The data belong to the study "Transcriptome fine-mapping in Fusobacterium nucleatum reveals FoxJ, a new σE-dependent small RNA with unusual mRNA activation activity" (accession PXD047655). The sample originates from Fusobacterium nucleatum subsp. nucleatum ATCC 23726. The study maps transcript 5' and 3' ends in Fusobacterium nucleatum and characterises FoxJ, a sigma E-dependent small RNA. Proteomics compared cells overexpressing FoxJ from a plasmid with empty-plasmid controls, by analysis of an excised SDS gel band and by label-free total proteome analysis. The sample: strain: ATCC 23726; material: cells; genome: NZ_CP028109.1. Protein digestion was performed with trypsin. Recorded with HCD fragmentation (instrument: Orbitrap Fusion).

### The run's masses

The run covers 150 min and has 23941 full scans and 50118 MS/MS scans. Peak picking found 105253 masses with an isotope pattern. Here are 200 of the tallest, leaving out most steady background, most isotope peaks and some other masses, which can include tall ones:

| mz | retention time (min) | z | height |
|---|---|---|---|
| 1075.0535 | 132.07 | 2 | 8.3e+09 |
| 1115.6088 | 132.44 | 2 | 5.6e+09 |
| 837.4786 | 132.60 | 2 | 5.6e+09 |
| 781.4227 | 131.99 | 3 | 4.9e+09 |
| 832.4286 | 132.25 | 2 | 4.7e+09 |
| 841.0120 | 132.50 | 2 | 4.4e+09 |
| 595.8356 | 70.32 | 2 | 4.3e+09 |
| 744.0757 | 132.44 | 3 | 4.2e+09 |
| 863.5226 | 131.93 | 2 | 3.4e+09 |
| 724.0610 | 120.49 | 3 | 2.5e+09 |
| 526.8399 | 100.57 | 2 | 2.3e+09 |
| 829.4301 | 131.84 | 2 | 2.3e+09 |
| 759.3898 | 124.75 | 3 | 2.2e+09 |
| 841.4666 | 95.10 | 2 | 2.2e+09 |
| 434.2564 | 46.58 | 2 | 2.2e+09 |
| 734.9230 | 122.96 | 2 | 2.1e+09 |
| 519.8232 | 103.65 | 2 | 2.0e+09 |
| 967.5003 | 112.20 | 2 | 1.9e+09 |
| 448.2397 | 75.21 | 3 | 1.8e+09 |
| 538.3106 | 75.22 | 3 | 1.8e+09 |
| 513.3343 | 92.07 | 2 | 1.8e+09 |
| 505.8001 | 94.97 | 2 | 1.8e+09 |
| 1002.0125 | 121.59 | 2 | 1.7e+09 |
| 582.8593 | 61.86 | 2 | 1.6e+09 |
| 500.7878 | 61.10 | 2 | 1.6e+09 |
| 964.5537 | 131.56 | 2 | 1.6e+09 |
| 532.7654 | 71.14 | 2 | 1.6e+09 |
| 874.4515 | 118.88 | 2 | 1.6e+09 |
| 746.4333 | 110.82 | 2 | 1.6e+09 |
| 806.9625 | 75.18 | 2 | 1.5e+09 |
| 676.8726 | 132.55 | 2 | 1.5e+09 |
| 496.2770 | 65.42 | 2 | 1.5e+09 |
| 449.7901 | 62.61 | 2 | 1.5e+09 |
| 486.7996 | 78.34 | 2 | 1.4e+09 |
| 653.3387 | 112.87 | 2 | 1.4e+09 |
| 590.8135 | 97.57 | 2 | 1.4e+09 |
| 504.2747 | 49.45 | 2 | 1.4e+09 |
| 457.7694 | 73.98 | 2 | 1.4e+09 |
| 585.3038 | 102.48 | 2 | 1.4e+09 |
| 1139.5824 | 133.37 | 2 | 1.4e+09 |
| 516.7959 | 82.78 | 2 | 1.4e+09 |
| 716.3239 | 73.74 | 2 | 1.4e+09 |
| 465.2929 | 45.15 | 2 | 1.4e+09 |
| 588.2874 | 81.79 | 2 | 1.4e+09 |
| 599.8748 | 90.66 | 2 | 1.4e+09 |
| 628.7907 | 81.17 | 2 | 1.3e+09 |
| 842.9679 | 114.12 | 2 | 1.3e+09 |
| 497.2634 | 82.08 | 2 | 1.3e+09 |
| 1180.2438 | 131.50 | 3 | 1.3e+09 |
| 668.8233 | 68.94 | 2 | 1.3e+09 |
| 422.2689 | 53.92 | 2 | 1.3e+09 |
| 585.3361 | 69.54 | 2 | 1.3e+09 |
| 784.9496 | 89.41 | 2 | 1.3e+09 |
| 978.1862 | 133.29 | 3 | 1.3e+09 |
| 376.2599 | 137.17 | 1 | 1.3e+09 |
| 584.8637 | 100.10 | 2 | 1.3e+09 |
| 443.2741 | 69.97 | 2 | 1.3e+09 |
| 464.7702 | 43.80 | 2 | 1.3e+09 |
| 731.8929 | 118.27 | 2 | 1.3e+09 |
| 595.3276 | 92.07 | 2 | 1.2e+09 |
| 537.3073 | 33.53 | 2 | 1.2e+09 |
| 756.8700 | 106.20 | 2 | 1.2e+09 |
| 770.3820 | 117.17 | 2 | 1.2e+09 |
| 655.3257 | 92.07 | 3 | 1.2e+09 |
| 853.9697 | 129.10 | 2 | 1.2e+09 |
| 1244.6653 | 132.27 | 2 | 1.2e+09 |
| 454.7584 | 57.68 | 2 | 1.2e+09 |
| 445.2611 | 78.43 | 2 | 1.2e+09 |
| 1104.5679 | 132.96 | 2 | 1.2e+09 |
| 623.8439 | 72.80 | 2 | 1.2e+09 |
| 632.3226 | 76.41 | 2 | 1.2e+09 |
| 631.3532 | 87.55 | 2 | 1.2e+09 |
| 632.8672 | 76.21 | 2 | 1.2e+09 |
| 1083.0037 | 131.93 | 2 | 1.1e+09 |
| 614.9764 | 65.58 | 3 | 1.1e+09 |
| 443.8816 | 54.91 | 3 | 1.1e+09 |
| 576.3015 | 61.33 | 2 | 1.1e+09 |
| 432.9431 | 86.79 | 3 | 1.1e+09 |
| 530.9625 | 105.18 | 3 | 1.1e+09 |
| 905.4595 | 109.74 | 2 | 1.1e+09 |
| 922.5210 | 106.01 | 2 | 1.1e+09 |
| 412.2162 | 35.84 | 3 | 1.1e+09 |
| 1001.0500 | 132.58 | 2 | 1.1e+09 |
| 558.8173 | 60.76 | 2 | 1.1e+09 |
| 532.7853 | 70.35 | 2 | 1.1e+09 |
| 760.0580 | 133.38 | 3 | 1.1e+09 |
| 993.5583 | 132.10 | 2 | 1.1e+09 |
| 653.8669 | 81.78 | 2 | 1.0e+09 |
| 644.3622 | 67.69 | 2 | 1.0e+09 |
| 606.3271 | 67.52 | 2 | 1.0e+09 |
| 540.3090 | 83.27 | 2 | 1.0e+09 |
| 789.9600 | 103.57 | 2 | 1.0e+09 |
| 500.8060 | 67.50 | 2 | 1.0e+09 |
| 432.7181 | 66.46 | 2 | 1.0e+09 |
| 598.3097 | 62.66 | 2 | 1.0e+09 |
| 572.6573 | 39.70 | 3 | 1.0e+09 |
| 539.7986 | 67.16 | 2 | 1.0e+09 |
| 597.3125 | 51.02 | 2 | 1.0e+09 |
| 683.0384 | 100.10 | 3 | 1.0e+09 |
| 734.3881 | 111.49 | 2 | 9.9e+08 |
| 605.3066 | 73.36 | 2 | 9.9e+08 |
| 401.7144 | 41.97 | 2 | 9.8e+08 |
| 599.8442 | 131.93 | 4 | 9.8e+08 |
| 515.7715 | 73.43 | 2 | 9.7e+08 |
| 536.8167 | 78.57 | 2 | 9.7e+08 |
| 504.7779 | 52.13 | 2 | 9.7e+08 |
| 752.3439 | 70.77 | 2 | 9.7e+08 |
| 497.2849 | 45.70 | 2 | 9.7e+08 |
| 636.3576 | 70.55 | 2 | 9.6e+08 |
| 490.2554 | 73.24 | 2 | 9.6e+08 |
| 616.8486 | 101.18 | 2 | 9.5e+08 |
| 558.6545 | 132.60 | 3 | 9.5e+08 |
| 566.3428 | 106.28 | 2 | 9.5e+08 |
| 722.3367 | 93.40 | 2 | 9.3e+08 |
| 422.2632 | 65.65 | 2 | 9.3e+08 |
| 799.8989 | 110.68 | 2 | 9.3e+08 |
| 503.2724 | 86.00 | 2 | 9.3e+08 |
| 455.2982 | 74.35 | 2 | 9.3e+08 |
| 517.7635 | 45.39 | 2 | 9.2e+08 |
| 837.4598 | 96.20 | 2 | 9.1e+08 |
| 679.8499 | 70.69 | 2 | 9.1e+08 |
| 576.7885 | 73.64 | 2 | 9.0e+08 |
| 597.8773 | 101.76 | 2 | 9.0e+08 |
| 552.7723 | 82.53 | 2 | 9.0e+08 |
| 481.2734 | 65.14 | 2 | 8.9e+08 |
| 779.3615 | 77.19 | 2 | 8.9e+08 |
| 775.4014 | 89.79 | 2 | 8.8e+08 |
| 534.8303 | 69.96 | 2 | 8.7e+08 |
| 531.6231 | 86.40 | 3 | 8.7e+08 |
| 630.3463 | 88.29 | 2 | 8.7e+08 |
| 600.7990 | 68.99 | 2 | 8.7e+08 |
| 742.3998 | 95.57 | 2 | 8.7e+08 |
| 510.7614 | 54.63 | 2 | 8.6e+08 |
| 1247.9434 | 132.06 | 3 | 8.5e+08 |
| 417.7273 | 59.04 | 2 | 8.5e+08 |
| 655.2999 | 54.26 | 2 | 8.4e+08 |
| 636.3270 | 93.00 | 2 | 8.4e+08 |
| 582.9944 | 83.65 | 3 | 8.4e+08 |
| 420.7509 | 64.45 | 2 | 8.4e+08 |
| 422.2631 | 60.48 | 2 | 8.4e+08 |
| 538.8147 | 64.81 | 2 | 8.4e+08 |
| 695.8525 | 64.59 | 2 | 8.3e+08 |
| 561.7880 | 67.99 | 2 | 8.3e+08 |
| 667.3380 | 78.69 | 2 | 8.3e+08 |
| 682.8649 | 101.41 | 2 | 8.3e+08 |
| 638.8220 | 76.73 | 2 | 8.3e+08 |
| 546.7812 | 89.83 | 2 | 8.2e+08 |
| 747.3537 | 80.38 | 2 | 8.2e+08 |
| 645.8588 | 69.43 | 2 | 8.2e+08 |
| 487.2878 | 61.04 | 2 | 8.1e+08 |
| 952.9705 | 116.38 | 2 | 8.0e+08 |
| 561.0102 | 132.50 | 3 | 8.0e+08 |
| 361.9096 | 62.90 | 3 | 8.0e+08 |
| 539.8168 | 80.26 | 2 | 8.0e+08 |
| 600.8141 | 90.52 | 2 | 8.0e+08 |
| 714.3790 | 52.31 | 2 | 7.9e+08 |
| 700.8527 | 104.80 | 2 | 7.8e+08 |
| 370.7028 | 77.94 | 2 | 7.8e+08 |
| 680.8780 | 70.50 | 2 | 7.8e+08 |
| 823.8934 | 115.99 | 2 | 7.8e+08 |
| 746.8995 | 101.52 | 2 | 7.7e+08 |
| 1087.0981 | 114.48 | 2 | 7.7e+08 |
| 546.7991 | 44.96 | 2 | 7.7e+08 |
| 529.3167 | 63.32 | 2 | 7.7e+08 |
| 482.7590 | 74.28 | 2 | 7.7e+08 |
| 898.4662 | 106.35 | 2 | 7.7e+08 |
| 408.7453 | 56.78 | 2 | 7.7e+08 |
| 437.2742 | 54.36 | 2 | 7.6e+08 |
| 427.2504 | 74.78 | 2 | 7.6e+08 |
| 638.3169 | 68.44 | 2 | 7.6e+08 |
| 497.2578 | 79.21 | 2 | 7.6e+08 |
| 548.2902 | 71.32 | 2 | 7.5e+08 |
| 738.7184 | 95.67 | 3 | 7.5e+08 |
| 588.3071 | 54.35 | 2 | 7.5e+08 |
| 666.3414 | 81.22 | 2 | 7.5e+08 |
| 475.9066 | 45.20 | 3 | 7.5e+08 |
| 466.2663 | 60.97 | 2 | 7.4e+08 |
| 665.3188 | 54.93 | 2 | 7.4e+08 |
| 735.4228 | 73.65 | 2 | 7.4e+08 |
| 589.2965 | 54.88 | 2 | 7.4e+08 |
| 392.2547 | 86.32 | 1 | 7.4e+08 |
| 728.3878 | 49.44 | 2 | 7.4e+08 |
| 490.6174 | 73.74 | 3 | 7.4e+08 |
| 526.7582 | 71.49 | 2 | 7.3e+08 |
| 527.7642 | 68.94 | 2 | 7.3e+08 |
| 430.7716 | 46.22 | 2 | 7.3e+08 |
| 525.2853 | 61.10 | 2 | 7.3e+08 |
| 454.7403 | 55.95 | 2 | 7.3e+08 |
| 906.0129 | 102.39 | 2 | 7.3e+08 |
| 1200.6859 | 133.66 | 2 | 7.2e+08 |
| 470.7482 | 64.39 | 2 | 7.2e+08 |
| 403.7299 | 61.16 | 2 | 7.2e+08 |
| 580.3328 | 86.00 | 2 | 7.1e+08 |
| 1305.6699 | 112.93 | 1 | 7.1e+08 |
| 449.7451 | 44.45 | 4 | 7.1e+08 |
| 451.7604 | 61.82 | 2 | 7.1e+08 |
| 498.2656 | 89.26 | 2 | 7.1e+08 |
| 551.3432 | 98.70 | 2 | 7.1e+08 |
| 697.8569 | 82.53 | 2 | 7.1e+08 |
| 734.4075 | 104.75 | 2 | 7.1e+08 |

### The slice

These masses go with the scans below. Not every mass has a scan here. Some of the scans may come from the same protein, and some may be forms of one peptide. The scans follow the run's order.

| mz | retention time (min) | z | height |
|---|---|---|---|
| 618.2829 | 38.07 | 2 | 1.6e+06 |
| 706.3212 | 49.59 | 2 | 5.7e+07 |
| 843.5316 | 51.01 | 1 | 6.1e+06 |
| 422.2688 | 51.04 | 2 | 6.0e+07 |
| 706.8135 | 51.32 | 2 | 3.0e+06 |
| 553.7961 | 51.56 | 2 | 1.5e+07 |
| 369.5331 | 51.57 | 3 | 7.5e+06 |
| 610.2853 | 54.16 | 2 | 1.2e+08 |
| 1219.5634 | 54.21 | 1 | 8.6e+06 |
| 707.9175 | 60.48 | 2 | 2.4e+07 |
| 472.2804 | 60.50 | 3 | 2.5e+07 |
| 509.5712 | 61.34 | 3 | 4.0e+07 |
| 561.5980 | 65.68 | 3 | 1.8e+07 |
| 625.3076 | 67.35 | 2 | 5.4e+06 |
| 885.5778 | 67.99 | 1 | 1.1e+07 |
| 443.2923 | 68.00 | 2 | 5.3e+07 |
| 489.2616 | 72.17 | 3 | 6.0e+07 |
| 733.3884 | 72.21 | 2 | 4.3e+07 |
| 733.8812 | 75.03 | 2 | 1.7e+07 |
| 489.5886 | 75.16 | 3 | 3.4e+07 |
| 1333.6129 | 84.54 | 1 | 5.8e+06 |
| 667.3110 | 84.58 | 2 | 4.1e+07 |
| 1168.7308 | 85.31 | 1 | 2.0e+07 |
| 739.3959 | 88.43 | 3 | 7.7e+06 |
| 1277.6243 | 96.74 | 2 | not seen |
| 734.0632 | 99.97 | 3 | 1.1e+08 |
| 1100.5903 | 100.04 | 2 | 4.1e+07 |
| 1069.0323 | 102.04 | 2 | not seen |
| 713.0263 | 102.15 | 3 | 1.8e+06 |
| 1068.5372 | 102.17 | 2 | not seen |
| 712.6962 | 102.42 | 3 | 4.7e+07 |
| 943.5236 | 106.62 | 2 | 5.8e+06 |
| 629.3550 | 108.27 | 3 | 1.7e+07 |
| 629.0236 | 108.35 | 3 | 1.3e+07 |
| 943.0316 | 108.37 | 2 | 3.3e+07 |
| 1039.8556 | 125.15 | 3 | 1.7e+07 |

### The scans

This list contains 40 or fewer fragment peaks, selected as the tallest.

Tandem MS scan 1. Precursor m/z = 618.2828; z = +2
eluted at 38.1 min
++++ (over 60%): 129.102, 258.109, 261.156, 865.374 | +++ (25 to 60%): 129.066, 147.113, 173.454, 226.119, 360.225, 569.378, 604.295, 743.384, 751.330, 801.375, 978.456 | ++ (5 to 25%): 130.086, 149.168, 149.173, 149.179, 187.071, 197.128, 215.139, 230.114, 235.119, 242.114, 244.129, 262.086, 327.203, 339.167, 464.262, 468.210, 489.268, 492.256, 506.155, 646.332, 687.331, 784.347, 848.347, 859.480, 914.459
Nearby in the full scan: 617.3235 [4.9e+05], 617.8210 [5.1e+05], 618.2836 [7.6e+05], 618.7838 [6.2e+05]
Matched peaks: y1 +K = 147.113, y2 +N = 261.156, y3 +V = 360.225, y4 +E = 489.268, y5 +D = 604.295, y6 +M(+15.99) = 751.330, y7 +N = 865.374, y8 +L = 978.456, b2 +AG = 129.066, b3 +E = 258.109, y1-H2O = 129.102, y1-NH3 = 130.086, y2-NH3 = 244.129, y6-CH4SO = 687.331, y7-CH4SO = 801.375, y7-NH3 = 848.347, y8-CH4SO = 914.459, b5-NH3 = 468.210, a3 = 230.114, internal GE = 187.071, internal NM(+15.99) = 262.086, internal NM(+15.99)DE = 506.155
Suggested sequence: AGELNM(+15.99)DEVNK (very high, 99%)
From: MORN repeat protein (HMPREF0397_1393, D5RDV8)

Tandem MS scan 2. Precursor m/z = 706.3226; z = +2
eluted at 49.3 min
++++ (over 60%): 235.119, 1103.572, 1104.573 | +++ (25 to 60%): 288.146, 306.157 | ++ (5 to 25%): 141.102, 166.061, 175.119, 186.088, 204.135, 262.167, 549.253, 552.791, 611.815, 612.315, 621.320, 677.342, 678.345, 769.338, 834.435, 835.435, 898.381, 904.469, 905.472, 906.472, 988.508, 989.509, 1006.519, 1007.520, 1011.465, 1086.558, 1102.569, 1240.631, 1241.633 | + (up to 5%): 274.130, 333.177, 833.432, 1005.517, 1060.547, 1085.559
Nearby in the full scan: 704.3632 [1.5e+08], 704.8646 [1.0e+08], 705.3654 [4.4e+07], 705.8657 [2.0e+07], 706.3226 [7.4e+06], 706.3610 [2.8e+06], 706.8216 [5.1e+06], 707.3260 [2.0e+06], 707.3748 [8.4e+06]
Matched peaks: y2 +GK = 204.135, y3 +E = 333.177, y5 +SE = 549.253, y7 +GY = 769.338, y8 +E = 898.381, y9 +L = 1011.465, b2 +AN = 186.088
Suggested sequence: ANNTLEGYSEEGK (high, 90%)
From: MORN repeat protein (HMPREF0397_1393, D5RDV8)

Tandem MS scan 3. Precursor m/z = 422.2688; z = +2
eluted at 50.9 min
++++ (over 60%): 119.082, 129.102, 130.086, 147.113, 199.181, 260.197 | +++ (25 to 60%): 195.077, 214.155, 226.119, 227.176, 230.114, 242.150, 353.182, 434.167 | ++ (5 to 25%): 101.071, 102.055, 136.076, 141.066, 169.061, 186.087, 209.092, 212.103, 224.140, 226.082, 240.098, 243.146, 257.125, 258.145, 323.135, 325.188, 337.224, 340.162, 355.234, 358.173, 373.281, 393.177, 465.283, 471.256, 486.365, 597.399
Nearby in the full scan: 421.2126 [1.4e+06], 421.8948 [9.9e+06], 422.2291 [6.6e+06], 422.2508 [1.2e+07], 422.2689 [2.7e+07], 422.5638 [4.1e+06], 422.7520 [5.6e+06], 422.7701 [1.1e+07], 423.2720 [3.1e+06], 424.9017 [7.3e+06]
Matched peaks: y1 +K = 147.113, y2 +I = 260.197, y3 +I = 373.281, y4 +I = 486.365, b2 +TQ = 230.114, b3 +Q = 358.173, b4 +I = 471.256, y1-H2O = 129.102, y1-NH3 = 130.086, y5-NH3 = 597.399, b2-H2O = 212.103, b3-H2O = 340.162, internal QII = 355.234, Q immonium = 101.071
Suggested sequence: TQQIIIK (very high, 99%)
From: MORN repeat protein (HMPREF0397_1393, D5RDV8)

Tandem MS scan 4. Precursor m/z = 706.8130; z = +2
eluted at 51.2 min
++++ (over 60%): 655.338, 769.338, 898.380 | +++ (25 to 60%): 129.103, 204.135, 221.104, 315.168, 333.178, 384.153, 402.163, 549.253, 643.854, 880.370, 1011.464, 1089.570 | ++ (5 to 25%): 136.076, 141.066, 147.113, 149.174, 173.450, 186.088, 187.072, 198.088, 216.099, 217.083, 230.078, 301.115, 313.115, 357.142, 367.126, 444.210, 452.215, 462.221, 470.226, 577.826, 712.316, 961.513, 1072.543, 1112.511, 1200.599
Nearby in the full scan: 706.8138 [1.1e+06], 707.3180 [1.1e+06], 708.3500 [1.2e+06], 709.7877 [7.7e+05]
Compared with scan 2, this peptide measures about 0.98 Da heavier. The peaks in common include that scan's y2, y3, y5, y7, y8 and y9. Shifted by that mass: that scan's b2 to 187.072.
Matched peaks: y1 +K = 147.113, y2 +G = 204.135, y3 +E = 333.178, y4 +E = 462.221, y5 +S = 549.253, y6 +Y = 712.316, y7 +G = 769.338, y8 +E = 898.380, y9 +L = 1011.464, y10 +T = 1112.511, b2 +AN(+0.98) = 187.072, b3 +N = 301.115, b4 +T = 402.163, y1-H2O = 129.103, y3-H2O = 315.168, y4-H2O = 444.210, y8-H2O = 880.370, b4-H2O = 384.153, internal NT-H2O = 198.088, internal NT = 216.099, internal SE = 217.083, internal N(+0.98)N = 230.078, Y immonium = 136.076
Suggested sequence: AN(+0.98)NTLEGYSEEGK (moderate, 80%) or ANN(+0.98)TLEGYSEEGK (very low, 20%)
Too few site-determining ions to place the modification firmly.
From: MORN repeat protein (HMPREF0397_1393, D5RDV8)

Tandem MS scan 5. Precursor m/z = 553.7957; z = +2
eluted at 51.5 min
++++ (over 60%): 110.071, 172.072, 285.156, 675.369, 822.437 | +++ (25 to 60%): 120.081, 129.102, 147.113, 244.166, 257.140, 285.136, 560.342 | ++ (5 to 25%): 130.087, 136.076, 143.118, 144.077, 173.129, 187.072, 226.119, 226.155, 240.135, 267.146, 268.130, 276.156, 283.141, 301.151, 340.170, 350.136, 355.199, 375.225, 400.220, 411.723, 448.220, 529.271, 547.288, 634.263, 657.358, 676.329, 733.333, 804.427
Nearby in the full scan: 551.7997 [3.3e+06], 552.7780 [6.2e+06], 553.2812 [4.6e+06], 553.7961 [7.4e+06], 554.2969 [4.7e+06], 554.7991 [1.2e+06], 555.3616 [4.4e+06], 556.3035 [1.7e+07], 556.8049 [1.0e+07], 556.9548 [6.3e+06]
Matched peaks: y1 +K = 147.113, y2 +E = 276.156, y3 +V = 375.225, y5 +GK = 560.342, y6 +N(+0.98) = 675.369, y7 +F = 822.437, y7++ = 411.723, b2 +NG = 172.072, b3 +L = 285.156, y1-H2O = 129.102, y1-NH3 = 130.087, y6-H2O = 657.358, y7-H2O = 804.427, b3-H2O = 267.146, b3-NH3 = 268.130, a2 = 144.077, internal N(+0.98)GK = 301.151, internal N(+0.98)GKV = 400.220, internal FN(+0.98)GK = 448.220, F immonium = 120.081
Suggested sequence: NGLFN(+0.98)GKVEK (very high, 99%)
From: MORN repeat protein (HMPREF0397_1393, D5RDV8)

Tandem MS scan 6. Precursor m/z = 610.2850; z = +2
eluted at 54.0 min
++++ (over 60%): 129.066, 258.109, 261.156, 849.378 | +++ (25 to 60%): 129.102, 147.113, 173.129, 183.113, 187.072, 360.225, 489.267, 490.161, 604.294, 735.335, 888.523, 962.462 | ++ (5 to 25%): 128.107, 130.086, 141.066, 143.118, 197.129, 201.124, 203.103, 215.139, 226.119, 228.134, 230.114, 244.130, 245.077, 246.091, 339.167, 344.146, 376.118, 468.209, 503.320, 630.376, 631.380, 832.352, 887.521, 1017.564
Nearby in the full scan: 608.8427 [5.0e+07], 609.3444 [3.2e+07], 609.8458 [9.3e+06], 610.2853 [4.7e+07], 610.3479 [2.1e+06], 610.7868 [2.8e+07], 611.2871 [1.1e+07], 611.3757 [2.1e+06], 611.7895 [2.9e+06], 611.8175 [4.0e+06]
Relative to scan 1, this peptide measures about 16.00 Da lighter. The peaks in common include that scan's b2, b3, y1, y2, y3, y4 and y5. Moved by the same mass: that scan's y6 to 735.335, y7 to 849.378, y8 to 962.462.
Matched peaks: y1 +K = 147.113, y2 +N = 261.156, y3 +V = 360.225, y4 +E = 489.267, y5 +D = 604.294, y6 +M = 735.335, y7 +N = 849.378, y8 +L = 962.462, b2 +AG = 129.066, b3 +E = 258.109, y1-H2O = 129.102, y1-NH3 = 130.086, y2-NH3 = 244.130, y7-NH3 = 832.352, b5-NH3 = 468.209, a3 = 230.114, internal GE = 187.072, internal LN = 228.134, internal DE = 245.077, internal NM = 246.091, internal DEV = 344.146, internal MDE = 376.118, internal NMDE = 490.161
Suggested sequence: AGELNMDEVNK (very high, 99%)
From: MORN repeat protein (HMPREF0397_1393, D5RDV8)

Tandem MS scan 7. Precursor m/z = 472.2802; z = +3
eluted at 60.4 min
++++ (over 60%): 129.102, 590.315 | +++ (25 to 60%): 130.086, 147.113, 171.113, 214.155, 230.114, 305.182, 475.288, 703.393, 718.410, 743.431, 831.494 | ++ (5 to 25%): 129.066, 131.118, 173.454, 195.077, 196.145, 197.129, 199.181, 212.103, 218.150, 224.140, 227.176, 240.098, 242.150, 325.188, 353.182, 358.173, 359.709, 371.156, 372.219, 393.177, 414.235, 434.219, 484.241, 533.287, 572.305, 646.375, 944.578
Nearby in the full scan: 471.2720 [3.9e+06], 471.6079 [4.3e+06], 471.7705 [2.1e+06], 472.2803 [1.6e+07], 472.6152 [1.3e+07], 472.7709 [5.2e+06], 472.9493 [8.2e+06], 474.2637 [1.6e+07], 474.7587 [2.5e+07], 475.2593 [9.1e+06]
Compared with scan 3, the neutral mass is about 571.30 Da heavier. Recurring here: scan 3's b2, b3 and y1. Shifted by that mass: that scan's y2 to 831.494 (y8 here), y3 to 944.578 (y9 here).
Matched peaks: y1 +K = 147.113, y2 +A = 218.150, y3 +S = 305.182, y5 +GL = 475.288, y6 +N(+0.98) = 590.315, y7 +K = 718.410, y7++ = 359.709, y8 +I = 831.494, y9 +I = 944.578, b2 +TQ = 230.114, b3 +Q = 358.173, y1-H2O = 129.102, y1-NH3 = 130.086, y6-H2O = 572.305, b2-H2O = 212.103, internal GL = 171.113, internal II-CO = 199.181, internal QI-CO = 214.155, internal II = 227.176, internal QI = 242.150, internal IKN(+0.98)G = 414.235
Suggested sequence: TQQIIIKN(+0.98)GLSAK (very high, 99%)
From: MORN repeat protein (HMPREF0397_1393, D5RDV8)

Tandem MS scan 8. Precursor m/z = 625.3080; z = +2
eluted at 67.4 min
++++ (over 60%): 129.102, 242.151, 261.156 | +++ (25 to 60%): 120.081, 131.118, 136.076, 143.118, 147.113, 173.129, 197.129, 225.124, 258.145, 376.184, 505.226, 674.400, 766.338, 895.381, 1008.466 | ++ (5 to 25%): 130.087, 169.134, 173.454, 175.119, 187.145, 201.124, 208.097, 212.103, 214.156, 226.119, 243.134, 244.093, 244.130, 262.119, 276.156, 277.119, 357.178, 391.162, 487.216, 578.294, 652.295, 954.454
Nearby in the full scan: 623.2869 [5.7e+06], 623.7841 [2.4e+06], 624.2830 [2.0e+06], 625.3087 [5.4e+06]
Matched peaks: y1 +K = 147.113, y2 +N = 261.156, y3 +N(+0.98) = 376.184, y4 +E = 505.226, y5 +F = 652.295, y6 +N = 766.338, y7 +E = 895.381, y8 +I = 1008.466, b2 +IQ = 242.151, y1-H2O = 129.102, y1-NH3 = 130.087, y2-NH3 = 244.130, y4-H2O = 487.216, b2-NH3 = 225.124, a2 = 214.156, internal IE = 243.134, internal EN = 244.093, internal NF = 262.119, internal FE = 277.119, internal IEN = 357.178, internal ENF = 391.162, F immonium = 120.081
Suggested sequence: IQIENFEN(+0.98)NK (high, 95%)
From: MORN repeat protein (HMPREF0397_1393, D5RDV8)

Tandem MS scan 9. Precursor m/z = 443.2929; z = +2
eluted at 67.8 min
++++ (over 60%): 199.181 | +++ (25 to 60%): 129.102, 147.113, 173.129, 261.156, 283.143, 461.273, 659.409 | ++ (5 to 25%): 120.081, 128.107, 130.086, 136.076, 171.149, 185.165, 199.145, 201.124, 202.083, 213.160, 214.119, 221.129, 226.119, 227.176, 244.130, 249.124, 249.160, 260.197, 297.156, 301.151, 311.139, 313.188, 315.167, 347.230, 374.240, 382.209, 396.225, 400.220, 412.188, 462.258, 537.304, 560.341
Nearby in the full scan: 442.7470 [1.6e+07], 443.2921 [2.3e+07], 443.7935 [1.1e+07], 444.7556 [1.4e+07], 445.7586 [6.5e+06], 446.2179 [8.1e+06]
Matched peaks: y1 +K = 147.113, y2 +L = 260.197, y3 +S = 347.230, y4 +N = 461.273, y5 +V = 560.341, y6 +V = 659.409, b2 +LI = 227.176, y1-H2O = 129.102, y1-NH3 = 130.086, a2 = 199.181, internal NSL-H2O = 297.156, internal VNS = 301.151, internal VVN = 313.188, internal NSL = 315.167, internal VVNS = 400.220
Suggested sequence: LIVVNSLK (very high, 99%)
From: MORN repeat protein (HMPREF0397_1393, D5RDV8)

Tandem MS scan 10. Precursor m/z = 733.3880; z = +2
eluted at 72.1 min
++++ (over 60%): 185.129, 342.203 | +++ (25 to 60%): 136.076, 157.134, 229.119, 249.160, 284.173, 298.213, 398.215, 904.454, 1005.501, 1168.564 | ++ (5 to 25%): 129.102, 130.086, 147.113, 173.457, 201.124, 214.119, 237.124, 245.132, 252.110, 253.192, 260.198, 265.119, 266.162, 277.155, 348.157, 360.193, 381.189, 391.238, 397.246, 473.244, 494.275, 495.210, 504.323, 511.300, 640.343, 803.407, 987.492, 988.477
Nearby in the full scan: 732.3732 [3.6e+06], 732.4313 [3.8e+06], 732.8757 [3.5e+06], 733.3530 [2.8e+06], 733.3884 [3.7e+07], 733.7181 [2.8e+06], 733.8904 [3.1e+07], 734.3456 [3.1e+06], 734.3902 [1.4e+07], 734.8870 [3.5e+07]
Matched peaks: y1 +K = 147.113, y2 +H = 284.173, y3 +N = 398.215, y4 +I = 511.300, y5 +E = 640.343, y6 +Y = 803.407, y7 +T = 904.454, y8 +T = 1005.501, y9 +Y = 1168.564, b2 +LA = 185.129, b3 +L = 298.213, y1-H2O = 129.102, y1-NH3 = 130.086, y2-H2O = 266.162, y3-NH3 = 381.189, y4-NH3 = 494.275, y8-H2O = 987.492, y8-NH3 = 988.477, a2 = 157.134, internal YT-CO = 237.124, internal LY-CO = 249.160, internal NH = 252.110, internal YT = 265.119, internal LY = 277.155, internal TTYE = 495.210, Y immonium = 136.076
Suggested sequence: LALYTTYEINHK (very high, 99%)
From: MORN repeat protein (HMPREF0397_1393, D5RDV8)

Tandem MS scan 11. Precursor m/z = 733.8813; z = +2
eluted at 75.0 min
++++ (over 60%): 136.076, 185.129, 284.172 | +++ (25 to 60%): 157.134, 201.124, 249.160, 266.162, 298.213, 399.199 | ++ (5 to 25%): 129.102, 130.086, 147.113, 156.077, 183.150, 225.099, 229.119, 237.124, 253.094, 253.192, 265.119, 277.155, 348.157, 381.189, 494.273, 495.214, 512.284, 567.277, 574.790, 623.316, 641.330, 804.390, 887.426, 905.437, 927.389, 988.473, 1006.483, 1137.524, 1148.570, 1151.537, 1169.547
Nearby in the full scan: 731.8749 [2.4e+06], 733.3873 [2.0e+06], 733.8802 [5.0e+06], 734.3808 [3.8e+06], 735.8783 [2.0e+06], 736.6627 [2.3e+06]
Compared with scan 10, the neutral mass is about 0.99 Da heavier. Shared peaks include scan 10's b2, b3, y1 and y2. Shifted by that mass: that scan's y3 to 399.199, y4 to 512.284, y5 to 641.330, y6 to 804.390, y7 to 905.437.
Matched peaks: y1 +K = 147.113, y2 +H = 284.172, y3 +N(+0.98) = 399.199, y4 +I = 512.284, y5 +E = 641.330, y6 +Y = 804.390, y7 +T = 905.437, y8 +T = 1006.483, y9 +Y = 1169.547, b2 +LA = 185.129, b3 +L = 298.213, y1-H2O = 129.102, y1-NH3 = 130.086, y2-H2O = 266.162, y3-H2O = 381.189, y4-H2O = 494.273, y5-H2O = 623.316, y7-H2O = 887.426, y8-H2O = 988.473, y9-H2O = 1151.537, a2 = 157.134, internal IN(+0.98)-CO = 201.124, internal N(+0.98)H-CO = 225.099, internal IN(+0.98) = 229.119, internal YT-CO = 237.124, internal LY-CO = 249.160, internal N(+0.98)H = 253.094, internal YT = 265.119, internal LY = 277.155, Y immonium = 136.076
Suggested sequence: LALYTTYEIN(+0.98)HK (very high, 99%)
From: MORN repeat protein (HMPREF0397_1393, D5RDV8)

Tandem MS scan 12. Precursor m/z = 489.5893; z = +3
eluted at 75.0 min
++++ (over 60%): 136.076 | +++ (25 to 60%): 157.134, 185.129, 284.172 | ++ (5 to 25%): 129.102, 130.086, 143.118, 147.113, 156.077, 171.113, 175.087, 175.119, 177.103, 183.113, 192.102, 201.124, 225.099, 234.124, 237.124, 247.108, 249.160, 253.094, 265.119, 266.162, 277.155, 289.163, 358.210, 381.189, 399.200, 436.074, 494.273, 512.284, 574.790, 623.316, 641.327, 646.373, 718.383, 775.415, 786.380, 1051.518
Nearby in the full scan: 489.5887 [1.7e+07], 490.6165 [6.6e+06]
The same neutral mass as scan 11, in a different charge state and at about the same time. Shared peaks include scan 11's b2, y1, y2, y3, y4 and y5.
Matched peaks: y1 +K = 147.113, y2 +H = 284.172, y3 +N(+0.98) = 399.200, y4 +I = 512.284, y5 +E = 641.327, b2 +LA = 185.129, y1-H2O = 129.102, y1-NH3 = 130.086, y2-H2O = 266.162, y3-H2O = 381.189, y4-H2O = 494.273, y5-H2O = 623.316, y6-H2O = 786.380, a2 = 157.134, internal N(+0.98)H-CO = 225.099, internal YT-CO = 237.124, internal YT-H2O = 247.108, internal LY-CO = 249.160, internal N(+0.98)H = 253.094, internal YT = 265.119, internal LY = 277.155, Y immonium = 136.076
Suggested sequence: LALYTTYEIN(+0.98)HK (very high, 99%)
From: MORN repeat protein (HMPREF0397_1393, D5RDV8)

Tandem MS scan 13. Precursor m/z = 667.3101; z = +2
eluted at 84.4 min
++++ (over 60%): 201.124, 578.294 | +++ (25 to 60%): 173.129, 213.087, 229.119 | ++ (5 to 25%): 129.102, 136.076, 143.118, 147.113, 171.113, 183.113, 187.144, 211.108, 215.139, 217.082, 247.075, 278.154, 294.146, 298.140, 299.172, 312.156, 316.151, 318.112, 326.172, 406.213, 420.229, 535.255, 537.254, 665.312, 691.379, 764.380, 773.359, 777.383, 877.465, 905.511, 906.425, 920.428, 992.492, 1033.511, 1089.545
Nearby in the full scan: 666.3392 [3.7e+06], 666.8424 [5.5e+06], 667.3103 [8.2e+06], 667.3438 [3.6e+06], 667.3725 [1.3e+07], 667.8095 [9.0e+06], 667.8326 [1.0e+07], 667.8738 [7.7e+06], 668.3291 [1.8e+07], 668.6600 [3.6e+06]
Matched peaks: y1 +K = 147.113, y2 +M = 278.154, y4 +AG = 406.213, y5 +M = 537.254, y6 +Q = 665.312, y7 +V = 764.380, y8 +I = 877.465, y9 +D = 992.492, y10 +P = 1089.545, y1-H2O = 129.102, a2 = 217.082
Suggested sequence: DEPDIVQMAGMK (very high, 99%)
From: MORN repeat protein (HMPREF0397_1393, D5RDV8)
Apparently also in the isolation window: AVQIFGGYGYTR, 2+, precursor 666.34. Ions: b2 = 171.113, b3 = 299.172, y7 = 773.359, y8 = 920.428, y9 = 1033.511

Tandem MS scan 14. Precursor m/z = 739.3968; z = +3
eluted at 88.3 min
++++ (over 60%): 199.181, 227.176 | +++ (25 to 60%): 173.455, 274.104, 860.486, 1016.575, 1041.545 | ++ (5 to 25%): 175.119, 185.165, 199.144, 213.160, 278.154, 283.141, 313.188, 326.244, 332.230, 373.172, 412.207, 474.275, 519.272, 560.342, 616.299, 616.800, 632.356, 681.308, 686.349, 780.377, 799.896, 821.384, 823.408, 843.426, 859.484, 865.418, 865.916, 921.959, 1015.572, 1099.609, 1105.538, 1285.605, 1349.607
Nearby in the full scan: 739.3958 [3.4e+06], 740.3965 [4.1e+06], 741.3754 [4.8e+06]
Matched peaks: y2 +MK = 278.154, y6 = 681.308, y7 +V = 780.377, y10 +PDI = 1105.538, y12 +DE = 1349.607, b2 +LI = 227.176, b3 +V = 326.244, y10-CH4SO = 1041.545, y12-CH4SO = 1285.605, a2 = 199.181, internal VVN = 313.188, internal KDE = 373.172
Suggested sequence: LIVVNSLKDEPDIVQM(+15.99)AGMK (moderate, 80%) or LIVVNSLKDEPDIVQMAGM(+15.99)K (very low, 5%)
Too few site-determining ions to place the modification firmly.
From: MORN repeat protein (HMPREF0397_1393, D5RDV8)

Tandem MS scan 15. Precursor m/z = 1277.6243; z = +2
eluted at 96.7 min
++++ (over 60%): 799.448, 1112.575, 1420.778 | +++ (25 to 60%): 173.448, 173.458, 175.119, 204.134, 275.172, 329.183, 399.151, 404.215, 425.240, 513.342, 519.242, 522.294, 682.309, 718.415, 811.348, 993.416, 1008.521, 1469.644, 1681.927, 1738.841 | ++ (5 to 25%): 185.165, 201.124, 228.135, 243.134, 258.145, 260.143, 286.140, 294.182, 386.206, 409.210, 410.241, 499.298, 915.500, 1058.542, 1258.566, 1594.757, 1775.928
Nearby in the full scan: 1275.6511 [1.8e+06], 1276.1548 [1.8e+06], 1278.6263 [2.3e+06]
Matched peaks: y2 +GK = 204.134, y3 +A = 275.172, y4 +E = 404.215, y5 +D = 519.242, y6 +Y = 682.309, y7 +E = 811.348, y13 = 1469.644, b9 = 915.500, y3-NH3 = 258.145, y4-H2O = 386.206, b5-H2O = 410.241, a2 = 185.165, internal DGL = 286.140, internal GTGI = 329.183, internal PDGE = 399.151
Suggested sequence: LVGTGIMKDGLPDGEFIEYDEAGK (high, 90%)
From: MORN repeat protein (HMPREF0397_1393, D5RDV8)

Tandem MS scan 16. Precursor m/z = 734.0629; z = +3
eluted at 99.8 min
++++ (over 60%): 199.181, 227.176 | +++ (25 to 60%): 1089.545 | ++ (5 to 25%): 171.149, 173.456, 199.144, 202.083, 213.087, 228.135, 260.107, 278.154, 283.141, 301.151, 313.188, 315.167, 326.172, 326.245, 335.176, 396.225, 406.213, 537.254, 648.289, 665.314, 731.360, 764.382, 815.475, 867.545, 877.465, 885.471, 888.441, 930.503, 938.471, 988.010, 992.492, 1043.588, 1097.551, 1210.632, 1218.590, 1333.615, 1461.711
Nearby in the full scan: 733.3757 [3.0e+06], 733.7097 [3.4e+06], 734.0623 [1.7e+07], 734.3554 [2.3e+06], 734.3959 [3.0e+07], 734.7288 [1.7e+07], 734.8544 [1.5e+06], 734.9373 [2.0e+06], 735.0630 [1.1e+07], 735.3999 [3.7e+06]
Against scan 13, this peptide measures about 866.56 Da heavier. The peaks in common include that scan's y2, y4, y5, y6, y7, y8, y9 and y10.
Matched peaks: y2 +MK = 278.154, y3 +G = 335.176, y4 +A = 406.213, y5 +M = 537.254, y6 +Q = 665.314, y7 +V = 764.382, y8 +I = 877.465, y9 +D = 992.492, y10 +P = 1089.545, y11 +E = 1218.590, y12 +D = 1333.615, y13 +K = 1461.711, y13++ = 731.360, y16++ +NSL = 888.441, b2 +LI = 227.176, b3 +V = 326.245, y6-NH3 = 648.289, a2 = 199.181, internal VV-CO = 171.149, internal VV = 199.144, internal NS = 202.083, internal PD = 213.087, internal VQ = 228.135, internal QM = 260.107, internal VNS-H2O = 283.141, internal VNS = 301.151, internal VVN = 313.188, internal NSL = 315.167, internal PDI = 326.172
Suggested sequence: LIVVNSLKDEPDIVQMAGMK (very high, 99%)
From: MORN repeat protein (HMPREF0397_1393, D5RDV8)

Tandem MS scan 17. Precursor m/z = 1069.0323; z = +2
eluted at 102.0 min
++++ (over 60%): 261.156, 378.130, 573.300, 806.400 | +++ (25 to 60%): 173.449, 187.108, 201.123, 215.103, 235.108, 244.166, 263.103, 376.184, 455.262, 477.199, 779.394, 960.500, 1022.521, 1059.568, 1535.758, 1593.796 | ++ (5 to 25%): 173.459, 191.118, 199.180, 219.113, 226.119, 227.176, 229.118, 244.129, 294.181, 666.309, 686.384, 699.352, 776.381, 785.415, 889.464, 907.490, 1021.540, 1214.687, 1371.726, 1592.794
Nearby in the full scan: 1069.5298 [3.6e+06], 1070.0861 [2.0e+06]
Matched peaks: none made
Suggested sequence: no confident match

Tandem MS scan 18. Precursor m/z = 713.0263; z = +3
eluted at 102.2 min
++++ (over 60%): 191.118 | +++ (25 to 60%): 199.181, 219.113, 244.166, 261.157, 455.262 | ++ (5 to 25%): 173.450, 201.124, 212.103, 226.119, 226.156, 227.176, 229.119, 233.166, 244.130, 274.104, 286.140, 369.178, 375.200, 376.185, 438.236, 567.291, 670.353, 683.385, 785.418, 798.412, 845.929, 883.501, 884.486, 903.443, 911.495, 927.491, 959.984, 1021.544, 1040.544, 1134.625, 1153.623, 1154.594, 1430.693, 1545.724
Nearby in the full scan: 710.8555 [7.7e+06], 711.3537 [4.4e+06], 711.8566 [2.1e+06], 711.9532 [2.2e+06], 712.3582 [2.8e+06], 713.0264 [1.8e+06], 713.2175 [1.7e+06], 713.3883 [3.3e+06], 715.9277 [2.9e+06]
Matched peaks: y2 +NK = 261.157, y3 +N(+0.98) = 376.185, y14++ = 845.929, y15++ +D = 903.443, y16++ +L = 959.984, b2 +AF = 219.113, y2-NH3 = 244.130, a2 = 191.118, internal LDG = 286.140
Suggested sequence: AFLDGIDRIQIENFEN(+0.98)NK (moderate, 80%)
From: MORN repeat protein (HMPREF0397_1393, D5RDV8), if the peptide is right

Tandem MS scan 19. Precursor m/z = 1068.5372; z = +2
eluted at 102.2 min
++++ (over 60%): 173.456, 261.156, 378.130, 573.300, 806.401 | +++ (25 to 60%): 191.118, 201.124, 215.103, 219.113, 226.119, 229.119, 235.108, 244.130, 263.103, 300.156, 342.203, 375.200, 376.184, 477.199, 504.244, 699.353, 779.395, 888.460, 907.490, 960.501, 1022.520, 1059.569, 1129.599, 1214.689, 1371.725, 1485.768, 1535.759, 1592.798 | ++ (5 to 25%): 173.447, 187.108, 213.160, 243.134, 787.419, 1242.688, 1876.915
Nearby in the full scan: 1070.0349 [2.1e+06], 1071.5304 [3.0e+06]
Matched peaks: y2 +NK = 261.156, y3 +N = 375.200, b2 +AF = 219.113, b5 +LDG = 504.244, b8 +IDR = 888.460, b10 +IQ = 1129.599, b11 +I = 1242.688, b12 +E = 1371.725, b13 +N = 1485.768, y2-NH3 = 244.130, a2 = 191.118, a11 = 1214.689, internal FLD = 376.184
Suggested sequence: AFLDGIDRIQIENFENNK (very high, 99%)
From: MORN repeat protein (HMPREF0397_1393, D5RDV8)

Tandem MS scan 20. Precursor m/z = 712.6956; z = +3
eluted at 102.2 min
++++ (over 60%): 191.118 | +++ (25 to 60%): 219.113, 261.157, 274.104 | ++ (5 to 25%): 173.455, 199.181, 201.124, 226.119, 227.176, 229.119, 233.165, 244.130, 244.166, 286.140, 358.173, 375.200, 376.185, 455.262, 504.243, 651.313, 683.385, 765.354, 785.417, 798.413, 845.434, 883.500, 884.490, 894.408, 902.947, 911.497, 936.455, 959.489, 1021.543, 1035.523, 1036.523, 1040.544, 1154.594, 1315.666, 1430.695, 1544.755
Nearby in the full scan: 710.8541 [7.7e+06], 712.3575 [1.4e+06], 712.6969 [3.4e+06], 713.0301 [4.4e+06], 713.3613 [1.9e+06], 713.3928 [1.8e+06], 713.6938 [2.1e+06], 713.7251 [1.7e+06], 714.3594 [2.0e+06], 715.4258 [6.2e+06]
Same neutral mass as scan 19, at another charge and at about the same time. Recurring here: scan 19's b2, b5, y2 and y3.
Matched peaks: y2 +NK = 261.157, y3 +N = 375.200, y5 +FE = 651.313, y6 +N = 765.354, y14++ = 845.434, y15++ +D = 902.947, y16++ +L = 959.489, b2 +AF = 219.113, b5 +LDG = 504.243, y2-NH3 = 244.130, y3-NH3 = 358.173, a2 = 191.118, internal LD-CO = 201.124, internal LD = 229.119, internal LDG = 286.140, internal FLD = 376.185
Suggested sequence: AFLDGIDRIQIENFENNK (very high, 99%)
From: MORN repeat protein (HMPREF0397_1393, D5RDV8)
Apparently also in the isolation window: ILESYGLDILHVSSGVPNPK, 3+, precursor 713.39. Ions: b2 = 227.176, y2 = 244.166, y4 = 455.262, y8 = 785.417, y9 = 884.490, y10 = 1021.543

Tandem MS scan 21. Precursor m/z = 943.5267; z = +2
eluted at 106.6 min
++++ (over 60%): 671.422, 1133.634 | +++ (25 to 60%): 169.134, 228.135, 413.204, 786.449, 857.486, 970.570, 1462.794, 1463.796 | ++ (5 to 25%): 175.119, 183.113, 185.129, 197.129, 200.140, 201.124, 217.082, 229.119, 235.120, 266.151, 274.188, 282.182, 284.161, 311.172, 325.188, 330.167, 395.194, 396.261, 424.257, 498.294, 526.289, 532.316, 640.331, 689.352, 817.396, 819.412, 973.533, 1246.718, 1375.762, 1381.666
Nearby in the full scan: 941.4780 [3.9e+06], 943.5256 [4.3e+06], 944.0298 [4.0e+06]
Matched peaks: y1 +R = 175.119, y2 +V = 274.188, y6 = 671.422, y7 +N(+0.98) = 786.449, y8 +A = 857.486, y9 +L = 970.570, y10 +Y = 1133.634, y11 +I = 1246.718, y12 +E = 1375.762, y13 +S = 1462.794, b2 +LN = 228.135, b3 +P = 325.188, b4 +V = 424.257, b6 +SE = 640.331, a2 = 200.140, a4 = 396.261, internal PV-CO = 169.134, internal LA = 185.129, internal PV = 197.129, internal SE = 217.082, internal PVS-H2O = 266.151, internal PVS = 284.161, internal NPV = 311.172, internal SEI = 330.167, internal PVSE = 413.204, internal PVSEI = 526.289, internal PVSEIY = 689.352, y13 iso1 = 1463.796
Suggested sequence: LNPVSEIYLAN(+0.98)GQLVVR (very high, 99%)
From: MORN repeat protein (HMPREF0397_1393, D5RDV8)

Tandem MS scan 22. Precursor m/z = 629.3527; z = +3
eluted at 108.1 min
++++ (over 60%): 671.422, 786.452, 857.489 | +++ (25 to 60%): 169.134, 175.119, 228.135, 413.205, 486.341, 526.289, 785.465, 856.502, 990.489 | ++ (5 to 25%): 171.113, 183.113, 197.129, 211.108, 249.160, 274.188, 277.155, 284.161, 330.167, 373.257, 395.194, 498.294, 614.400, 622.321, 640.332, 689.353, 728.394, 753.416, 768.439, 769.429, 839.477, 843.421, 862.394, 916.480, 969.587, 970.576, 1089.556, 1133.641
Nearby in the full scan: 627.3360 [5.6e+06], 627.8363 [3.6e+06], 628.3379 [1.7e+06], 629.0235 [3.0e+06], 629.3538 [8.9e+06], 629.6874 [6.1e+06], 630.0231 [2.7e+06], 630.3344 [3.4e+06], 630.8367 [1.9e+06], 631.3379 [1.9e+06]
Same neutral mass as scan 21, in a different charge state, but 2 min later. Recurring here: that scan's b6, y1, y2, y6, y7, y8, y9 and y10.
Matched peaks: y1 +R = 175.119, y2 +V = 274.188, y3 +V = 373.257, y4 +L = 486.341, y5 +Q = 614.400, y6 +G = 671.422, y7 +N(+0.98) = 786.452, y8 +A = 857.489, y9 +L = 970.576, y10 +Y = 1133.641, b2 +LN = 228.135, b6 = 640.332, b7 +I = 753.416, b8 +Y = 916.480, y7-NH3 = 769.429, b2-NH3 = 211.108, b6-H2O = 622.321, internal PV-CO = 169.134, internal PV = 197.129, internal IY-CO = 249.160, internal IY = 277.155, internal PVS = 284.161, internal SEI = 330.167, internal PVSE = 413.205, internal PVSEI = 526.289, internal PVSEIY = 689.353
Suggested sequence: LNPVSEIYLAN(+0.98)GQLVVR (high, 95%)
From: MORN repeat protein (HMPREF0397_1393, D5RDV8)

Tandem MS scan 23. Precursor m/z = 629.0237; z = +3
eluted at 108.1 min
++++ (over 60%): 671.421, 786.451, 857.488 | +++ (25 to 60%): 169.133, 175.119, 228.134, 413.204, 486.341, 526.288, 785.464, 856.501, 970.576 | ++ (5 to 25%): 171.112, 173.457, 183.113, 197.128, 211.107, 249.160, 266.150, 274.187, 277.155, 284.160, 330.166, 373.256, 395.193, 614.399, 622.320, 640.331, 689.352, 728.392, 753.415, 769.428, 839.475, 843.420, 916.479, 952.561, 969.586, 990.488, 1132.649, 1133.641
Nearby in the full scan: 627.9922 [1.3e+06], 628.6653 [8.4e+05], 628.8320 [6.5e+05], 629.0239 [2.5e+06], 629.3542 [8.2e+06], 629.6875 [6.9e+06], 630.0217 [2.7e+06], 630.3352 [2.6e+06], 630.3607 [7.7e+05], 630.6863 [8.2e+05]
Relative to scan 22, the neutral mass is about 0.99 Da lighter. Shared peaks include scan 22's b7, b8, y1, y2, y3, y4, y5 and y6. Shifted by that mass: that scan's y7 to 785.464, y8 to 856.501, y9 to 969.586, y10 to 1132.649.
Matched peaks: y1 +R = 175.119, y2 +V = 274.187, y3 +V = 373.256, y4 +L = 486.341, y5 +Q = 614.399, y6 +G = 671.421, y7 +N = 785.464, y8 +A = 856.501, y9 +L = 969.586, y10 +Y = 1132.649, b2 +LN = 228.134, b6 = 640.331, b7 +I = 753.415, b8 +Y = 916.479, y8-NH3 = 839.475, y9-NH3 = 952.561, b2-NH3 = 211.107, b6-H2O = 622.320, internal PV-CO = 169.133, internal PV = 197.128, internal IY-CO = 249.160, internal PVS-H2O = 266.150, internal IY = 277.155, internal PVS = 284.160, internal SEI = 330.166, internal PVSE = 413.204, internal PVSEI = 526.288, internal PVSEIY = 689.352
Suggested sequence: LNPVSEIYLANGQLVVR (very high, 99%)
From: MORN repeat protein (HMPREF0397_1393, D5RDV8)

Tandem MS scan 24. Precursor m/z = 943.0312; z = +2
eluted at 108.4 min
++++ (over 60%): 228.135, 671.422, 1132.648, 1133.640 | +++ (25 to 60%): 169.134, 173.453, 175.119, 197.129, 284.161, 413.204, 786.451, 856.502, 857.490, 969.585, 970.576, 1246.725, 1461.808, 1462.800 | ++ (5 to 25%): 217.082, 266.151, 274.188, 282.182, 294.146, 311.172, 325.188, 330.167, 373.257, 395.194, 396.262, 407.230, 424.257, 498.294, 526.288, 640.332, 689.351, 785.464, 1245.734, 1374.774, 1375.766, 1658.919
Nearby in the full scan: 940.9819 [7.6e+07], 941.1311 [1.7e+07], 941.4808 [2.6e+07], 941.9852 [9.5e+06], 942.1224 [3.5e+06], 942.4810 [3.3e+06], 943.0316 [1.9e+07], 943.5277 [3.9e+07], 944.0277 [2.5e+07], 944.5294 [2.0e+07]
The same neutral mass as scan 23, in a different charge state and at about the same time. Recurring here: that scan's y1, y2, y3, y6, y7, y8, y9 and y10.
Matched peaks: y1 +R = 175.119, y2 +V = 274.188, y3 +V = 373.257, y6 +GQL = 671.422, y7 +N = 785.464, y8 +A = 856.502, y9 +L = 969.585, y10 +Y = 1132.648, y11 +I = 1245.734, y12 +E = 1374.774, y13 +S = 1461.808, b2 +LN = 228.135, b3 +P = 325.188, b4 +V = 424.257, b6 +SE = 640.332, b4-NH3 = 407.230, a4 = 396.262, internal PV-CO = 169.134, internal PV = 197.129, internal SE = 217.082, internal PVS-H2O = 266.151, internal PVS = 284.161, internal NPV = 311.172, internal SEI = 330.167, internal PVSE = 413.204, internal PVSEI = 526.288, internal PVSEIY = 689.351, y13 iso1 = 1462.800
Suggested sequence: LNPVSEIYLANGQLVVR (very high, 99%)
From: MORN repeat protein (HMPREF0397_1393, D5RDV8)

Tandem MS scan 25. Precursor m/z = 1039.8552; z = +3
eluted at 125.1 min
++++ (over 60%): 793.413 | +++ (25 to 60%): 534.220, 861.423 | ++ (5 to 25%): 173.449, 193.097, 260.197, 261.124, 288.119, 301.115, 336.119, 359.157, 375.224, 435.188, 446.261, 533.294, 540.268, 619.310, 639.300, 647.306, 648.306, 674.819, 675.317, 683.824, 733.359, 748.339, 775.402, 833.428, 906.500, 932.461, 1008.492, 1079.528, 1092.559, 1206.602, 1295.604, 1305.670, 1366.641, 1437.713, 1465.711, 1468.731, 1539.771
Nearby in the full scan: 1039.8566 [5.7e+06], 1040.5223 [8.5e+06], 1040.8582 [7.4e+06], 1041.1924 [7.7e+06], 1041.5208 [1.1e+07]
Matched peaks: y2 +LK = 260.197, y3 +D = 375.224, y4 +A = 446.261, y5 +S = 533.294, y7 +PY = 793.413, y8 +I = 906.500, y10 +GE = 1092.559, y11 +N = 1206.602, y12 +V = 1305.670, y13 +Y = 1468.731, y14 +A = 1539.771, b6 = 748.339, b7 +I = 861.423, b8 +F = 1008.492, b9 +A = 1079.528, b9++ = 540.268, b11 +TD = 1295.604, b11++ = 648.306, b12 +A = 1366.641, b12++ = 683.824, b13 +V = 1465.711, b13++ = 733.359, y7-H2O = 775.402, b11-H2O++ = 639.300, b12-H2O++ = 674.819, b12-NH3++ = 675.317, a7 = 833.428, a13 = 1437.713, internal PY = 261.124, internal ATD = 288.119, internal NGE = 301.115, internal ATDA = 359.157, internal FATD = 435.188, internal PYSAD = 534.220, internal PYSADL = 647.306
Suggested sequence: FNRDTNIFATDAVIAYVNGEIPYSADLK (very high, 99%)
From: MORN repeat protein (HMPREF0397_1393, D5RDV8)

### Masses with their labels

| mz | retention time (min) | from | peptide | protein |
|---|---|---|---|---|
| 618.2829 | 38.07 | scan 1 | AGELNM(+15.99)DEVNK | MORN repeat protein (D5RDV8) |
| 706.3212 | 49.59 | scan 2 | ANNTLEGYSEEGK | MORN repeat protein (D5RDV8) |
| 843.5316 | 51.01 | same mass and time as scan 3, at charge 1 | TQQIIIK | MORN repeat protein (D5RDV8) |
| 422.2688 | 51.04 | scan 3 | TQQIIIK | MORN repeat protein (D5RDV8) |
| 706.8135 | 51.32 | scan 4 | AN(+0.98)NTLEGYSEEGK (site uncertain) | MORN repeat protein (D5RDV8) |
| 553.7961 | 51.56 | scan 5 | NGLFN(+0.98)GKVEK | MORN repeat protein (D5RDV8) |
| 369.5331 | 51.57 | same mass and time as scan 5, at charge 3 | NGLFN(+0.98)GKVEK | MORN repeat protein (D5RDV8) |
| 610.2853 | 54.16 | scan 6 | AGELNMDEVNK | MORN repeat protein (D5RDV8) |
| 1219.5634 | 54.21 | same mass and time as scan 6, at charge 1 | AGELNMDEVNK | MORN repeat protein (D5RDV8) |
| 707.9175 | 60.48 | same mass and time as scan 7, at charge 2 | TQQIIIKN(+0.98)GLSAK | MORN repeat protein (D5RDV8) |
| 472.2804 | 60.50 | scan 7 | TQQIIIKN(+0.98)GLSAK | MORN repeat protein (D5RDV8) |
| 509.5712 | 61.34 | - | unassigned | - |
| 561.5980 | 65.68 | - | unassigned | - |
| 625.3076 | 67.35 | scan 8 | IQIENFEN(+0.98)NK | MORN repeat protein (D5RDV8) |
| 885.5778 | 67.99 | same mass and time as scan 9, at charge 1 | LIVVNSLK | MORN repeat protein (D5RDV8) |
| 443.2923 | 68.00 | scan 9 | LIVVNSLK | MORN repeat protein (D5RDV8) |
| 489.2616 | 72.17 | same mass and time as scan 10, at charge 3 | LALYTTYEINHK | MORN repeat protein (D5RDV8) |
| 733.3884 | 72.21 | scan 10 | LALYTTYEINHK | MORN repeat protein (D5RDV8) |
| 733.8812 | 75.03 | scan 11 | LALYTTYEIN(+0.98)HK | MORN repeat protein (D5RDV8) |
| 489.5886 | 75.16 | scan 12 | LALYTTYEIN(+0.98)HK | MORN repeat protein (D5RDV8) |
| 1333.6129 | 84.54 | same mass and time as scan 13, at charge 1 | DEPDIVQMAGMK | MORN repeat protein (D5RDV8) |
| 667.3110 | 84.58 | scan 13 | DEPDIVQMAGMK | MORN repeat protein (D5RDV8) |
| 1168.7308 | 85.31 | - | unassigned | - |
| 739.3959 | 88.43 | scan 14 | LIVVNSLKDEPDIVQM(+15.99)AGMK (site uncertain) | MORN repeat protein (D5RDV8) |
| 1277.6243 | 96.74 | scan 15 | LVGTGIMKDGLPDGEFIEYDEAGK | MORN repeat protein (D5RDV8) |
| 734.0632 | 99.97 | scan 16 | LIVVNSLKDEPDIVQMAGMK | MORN repeat protein (D5RDV8) |
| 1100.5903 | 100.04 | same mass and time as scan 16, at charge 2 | LIVVNSLKDEPDIVQMAGMK | MORN repeat protein (D5RDV8) |
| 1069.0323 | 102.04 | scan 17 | unassigned | - |
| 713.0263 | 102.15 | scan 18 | AFLDGIDRIQIENFEN(+0.98)NK (uncertain) | MORN repeat protein (D5RDV8), if the peptide is right |
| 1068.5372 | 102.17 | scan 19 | AFLDGIDRIQIENFENNK | MORN repeat protein (D5RDV8) |
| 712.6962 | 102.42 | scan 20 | AFLDGIDRIQIENFENNK | MORN repeat protein (D5RDV8) |
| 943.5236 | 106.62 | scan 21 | LNPVSEIYLAN(+0.98)GQLVVR | MORN repeat protein (D5RDV8) |
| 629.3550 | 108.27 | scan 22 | LNPVSEIYLAN(+0.98)GQLVVR | MORN repeat protein (D5RDV8) |
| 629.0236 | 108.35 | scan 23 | LNPVSEIYLANGQLVVR | MORN repeat protein (D5RDV8) |
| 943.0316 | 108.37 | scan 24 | LNPVSEIYLANGQLVVR | MORN repeat protein (D5RDV8) |
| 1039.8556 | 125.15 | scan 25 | FNRDTNIFATDAVIAYVNGEIPYSADLK | MORN repeat protein (D5RDV8) |

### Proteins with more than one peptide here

- Scans 1, 2, 3, 4, 5, 6, 7, 8, 9, 10, 11, 12, 13, 14, 15, 16, 19, 20, 21, 22, 23, 24 and 25: 14 peptides of MORN repeat protein (HMPREF0397_1393, D5RDV8). These scans cover residues 29-39, 60-92, 102-118, 123-193, 227-236 and 244-267 of its 281 residues. Scan 18 may belong here too.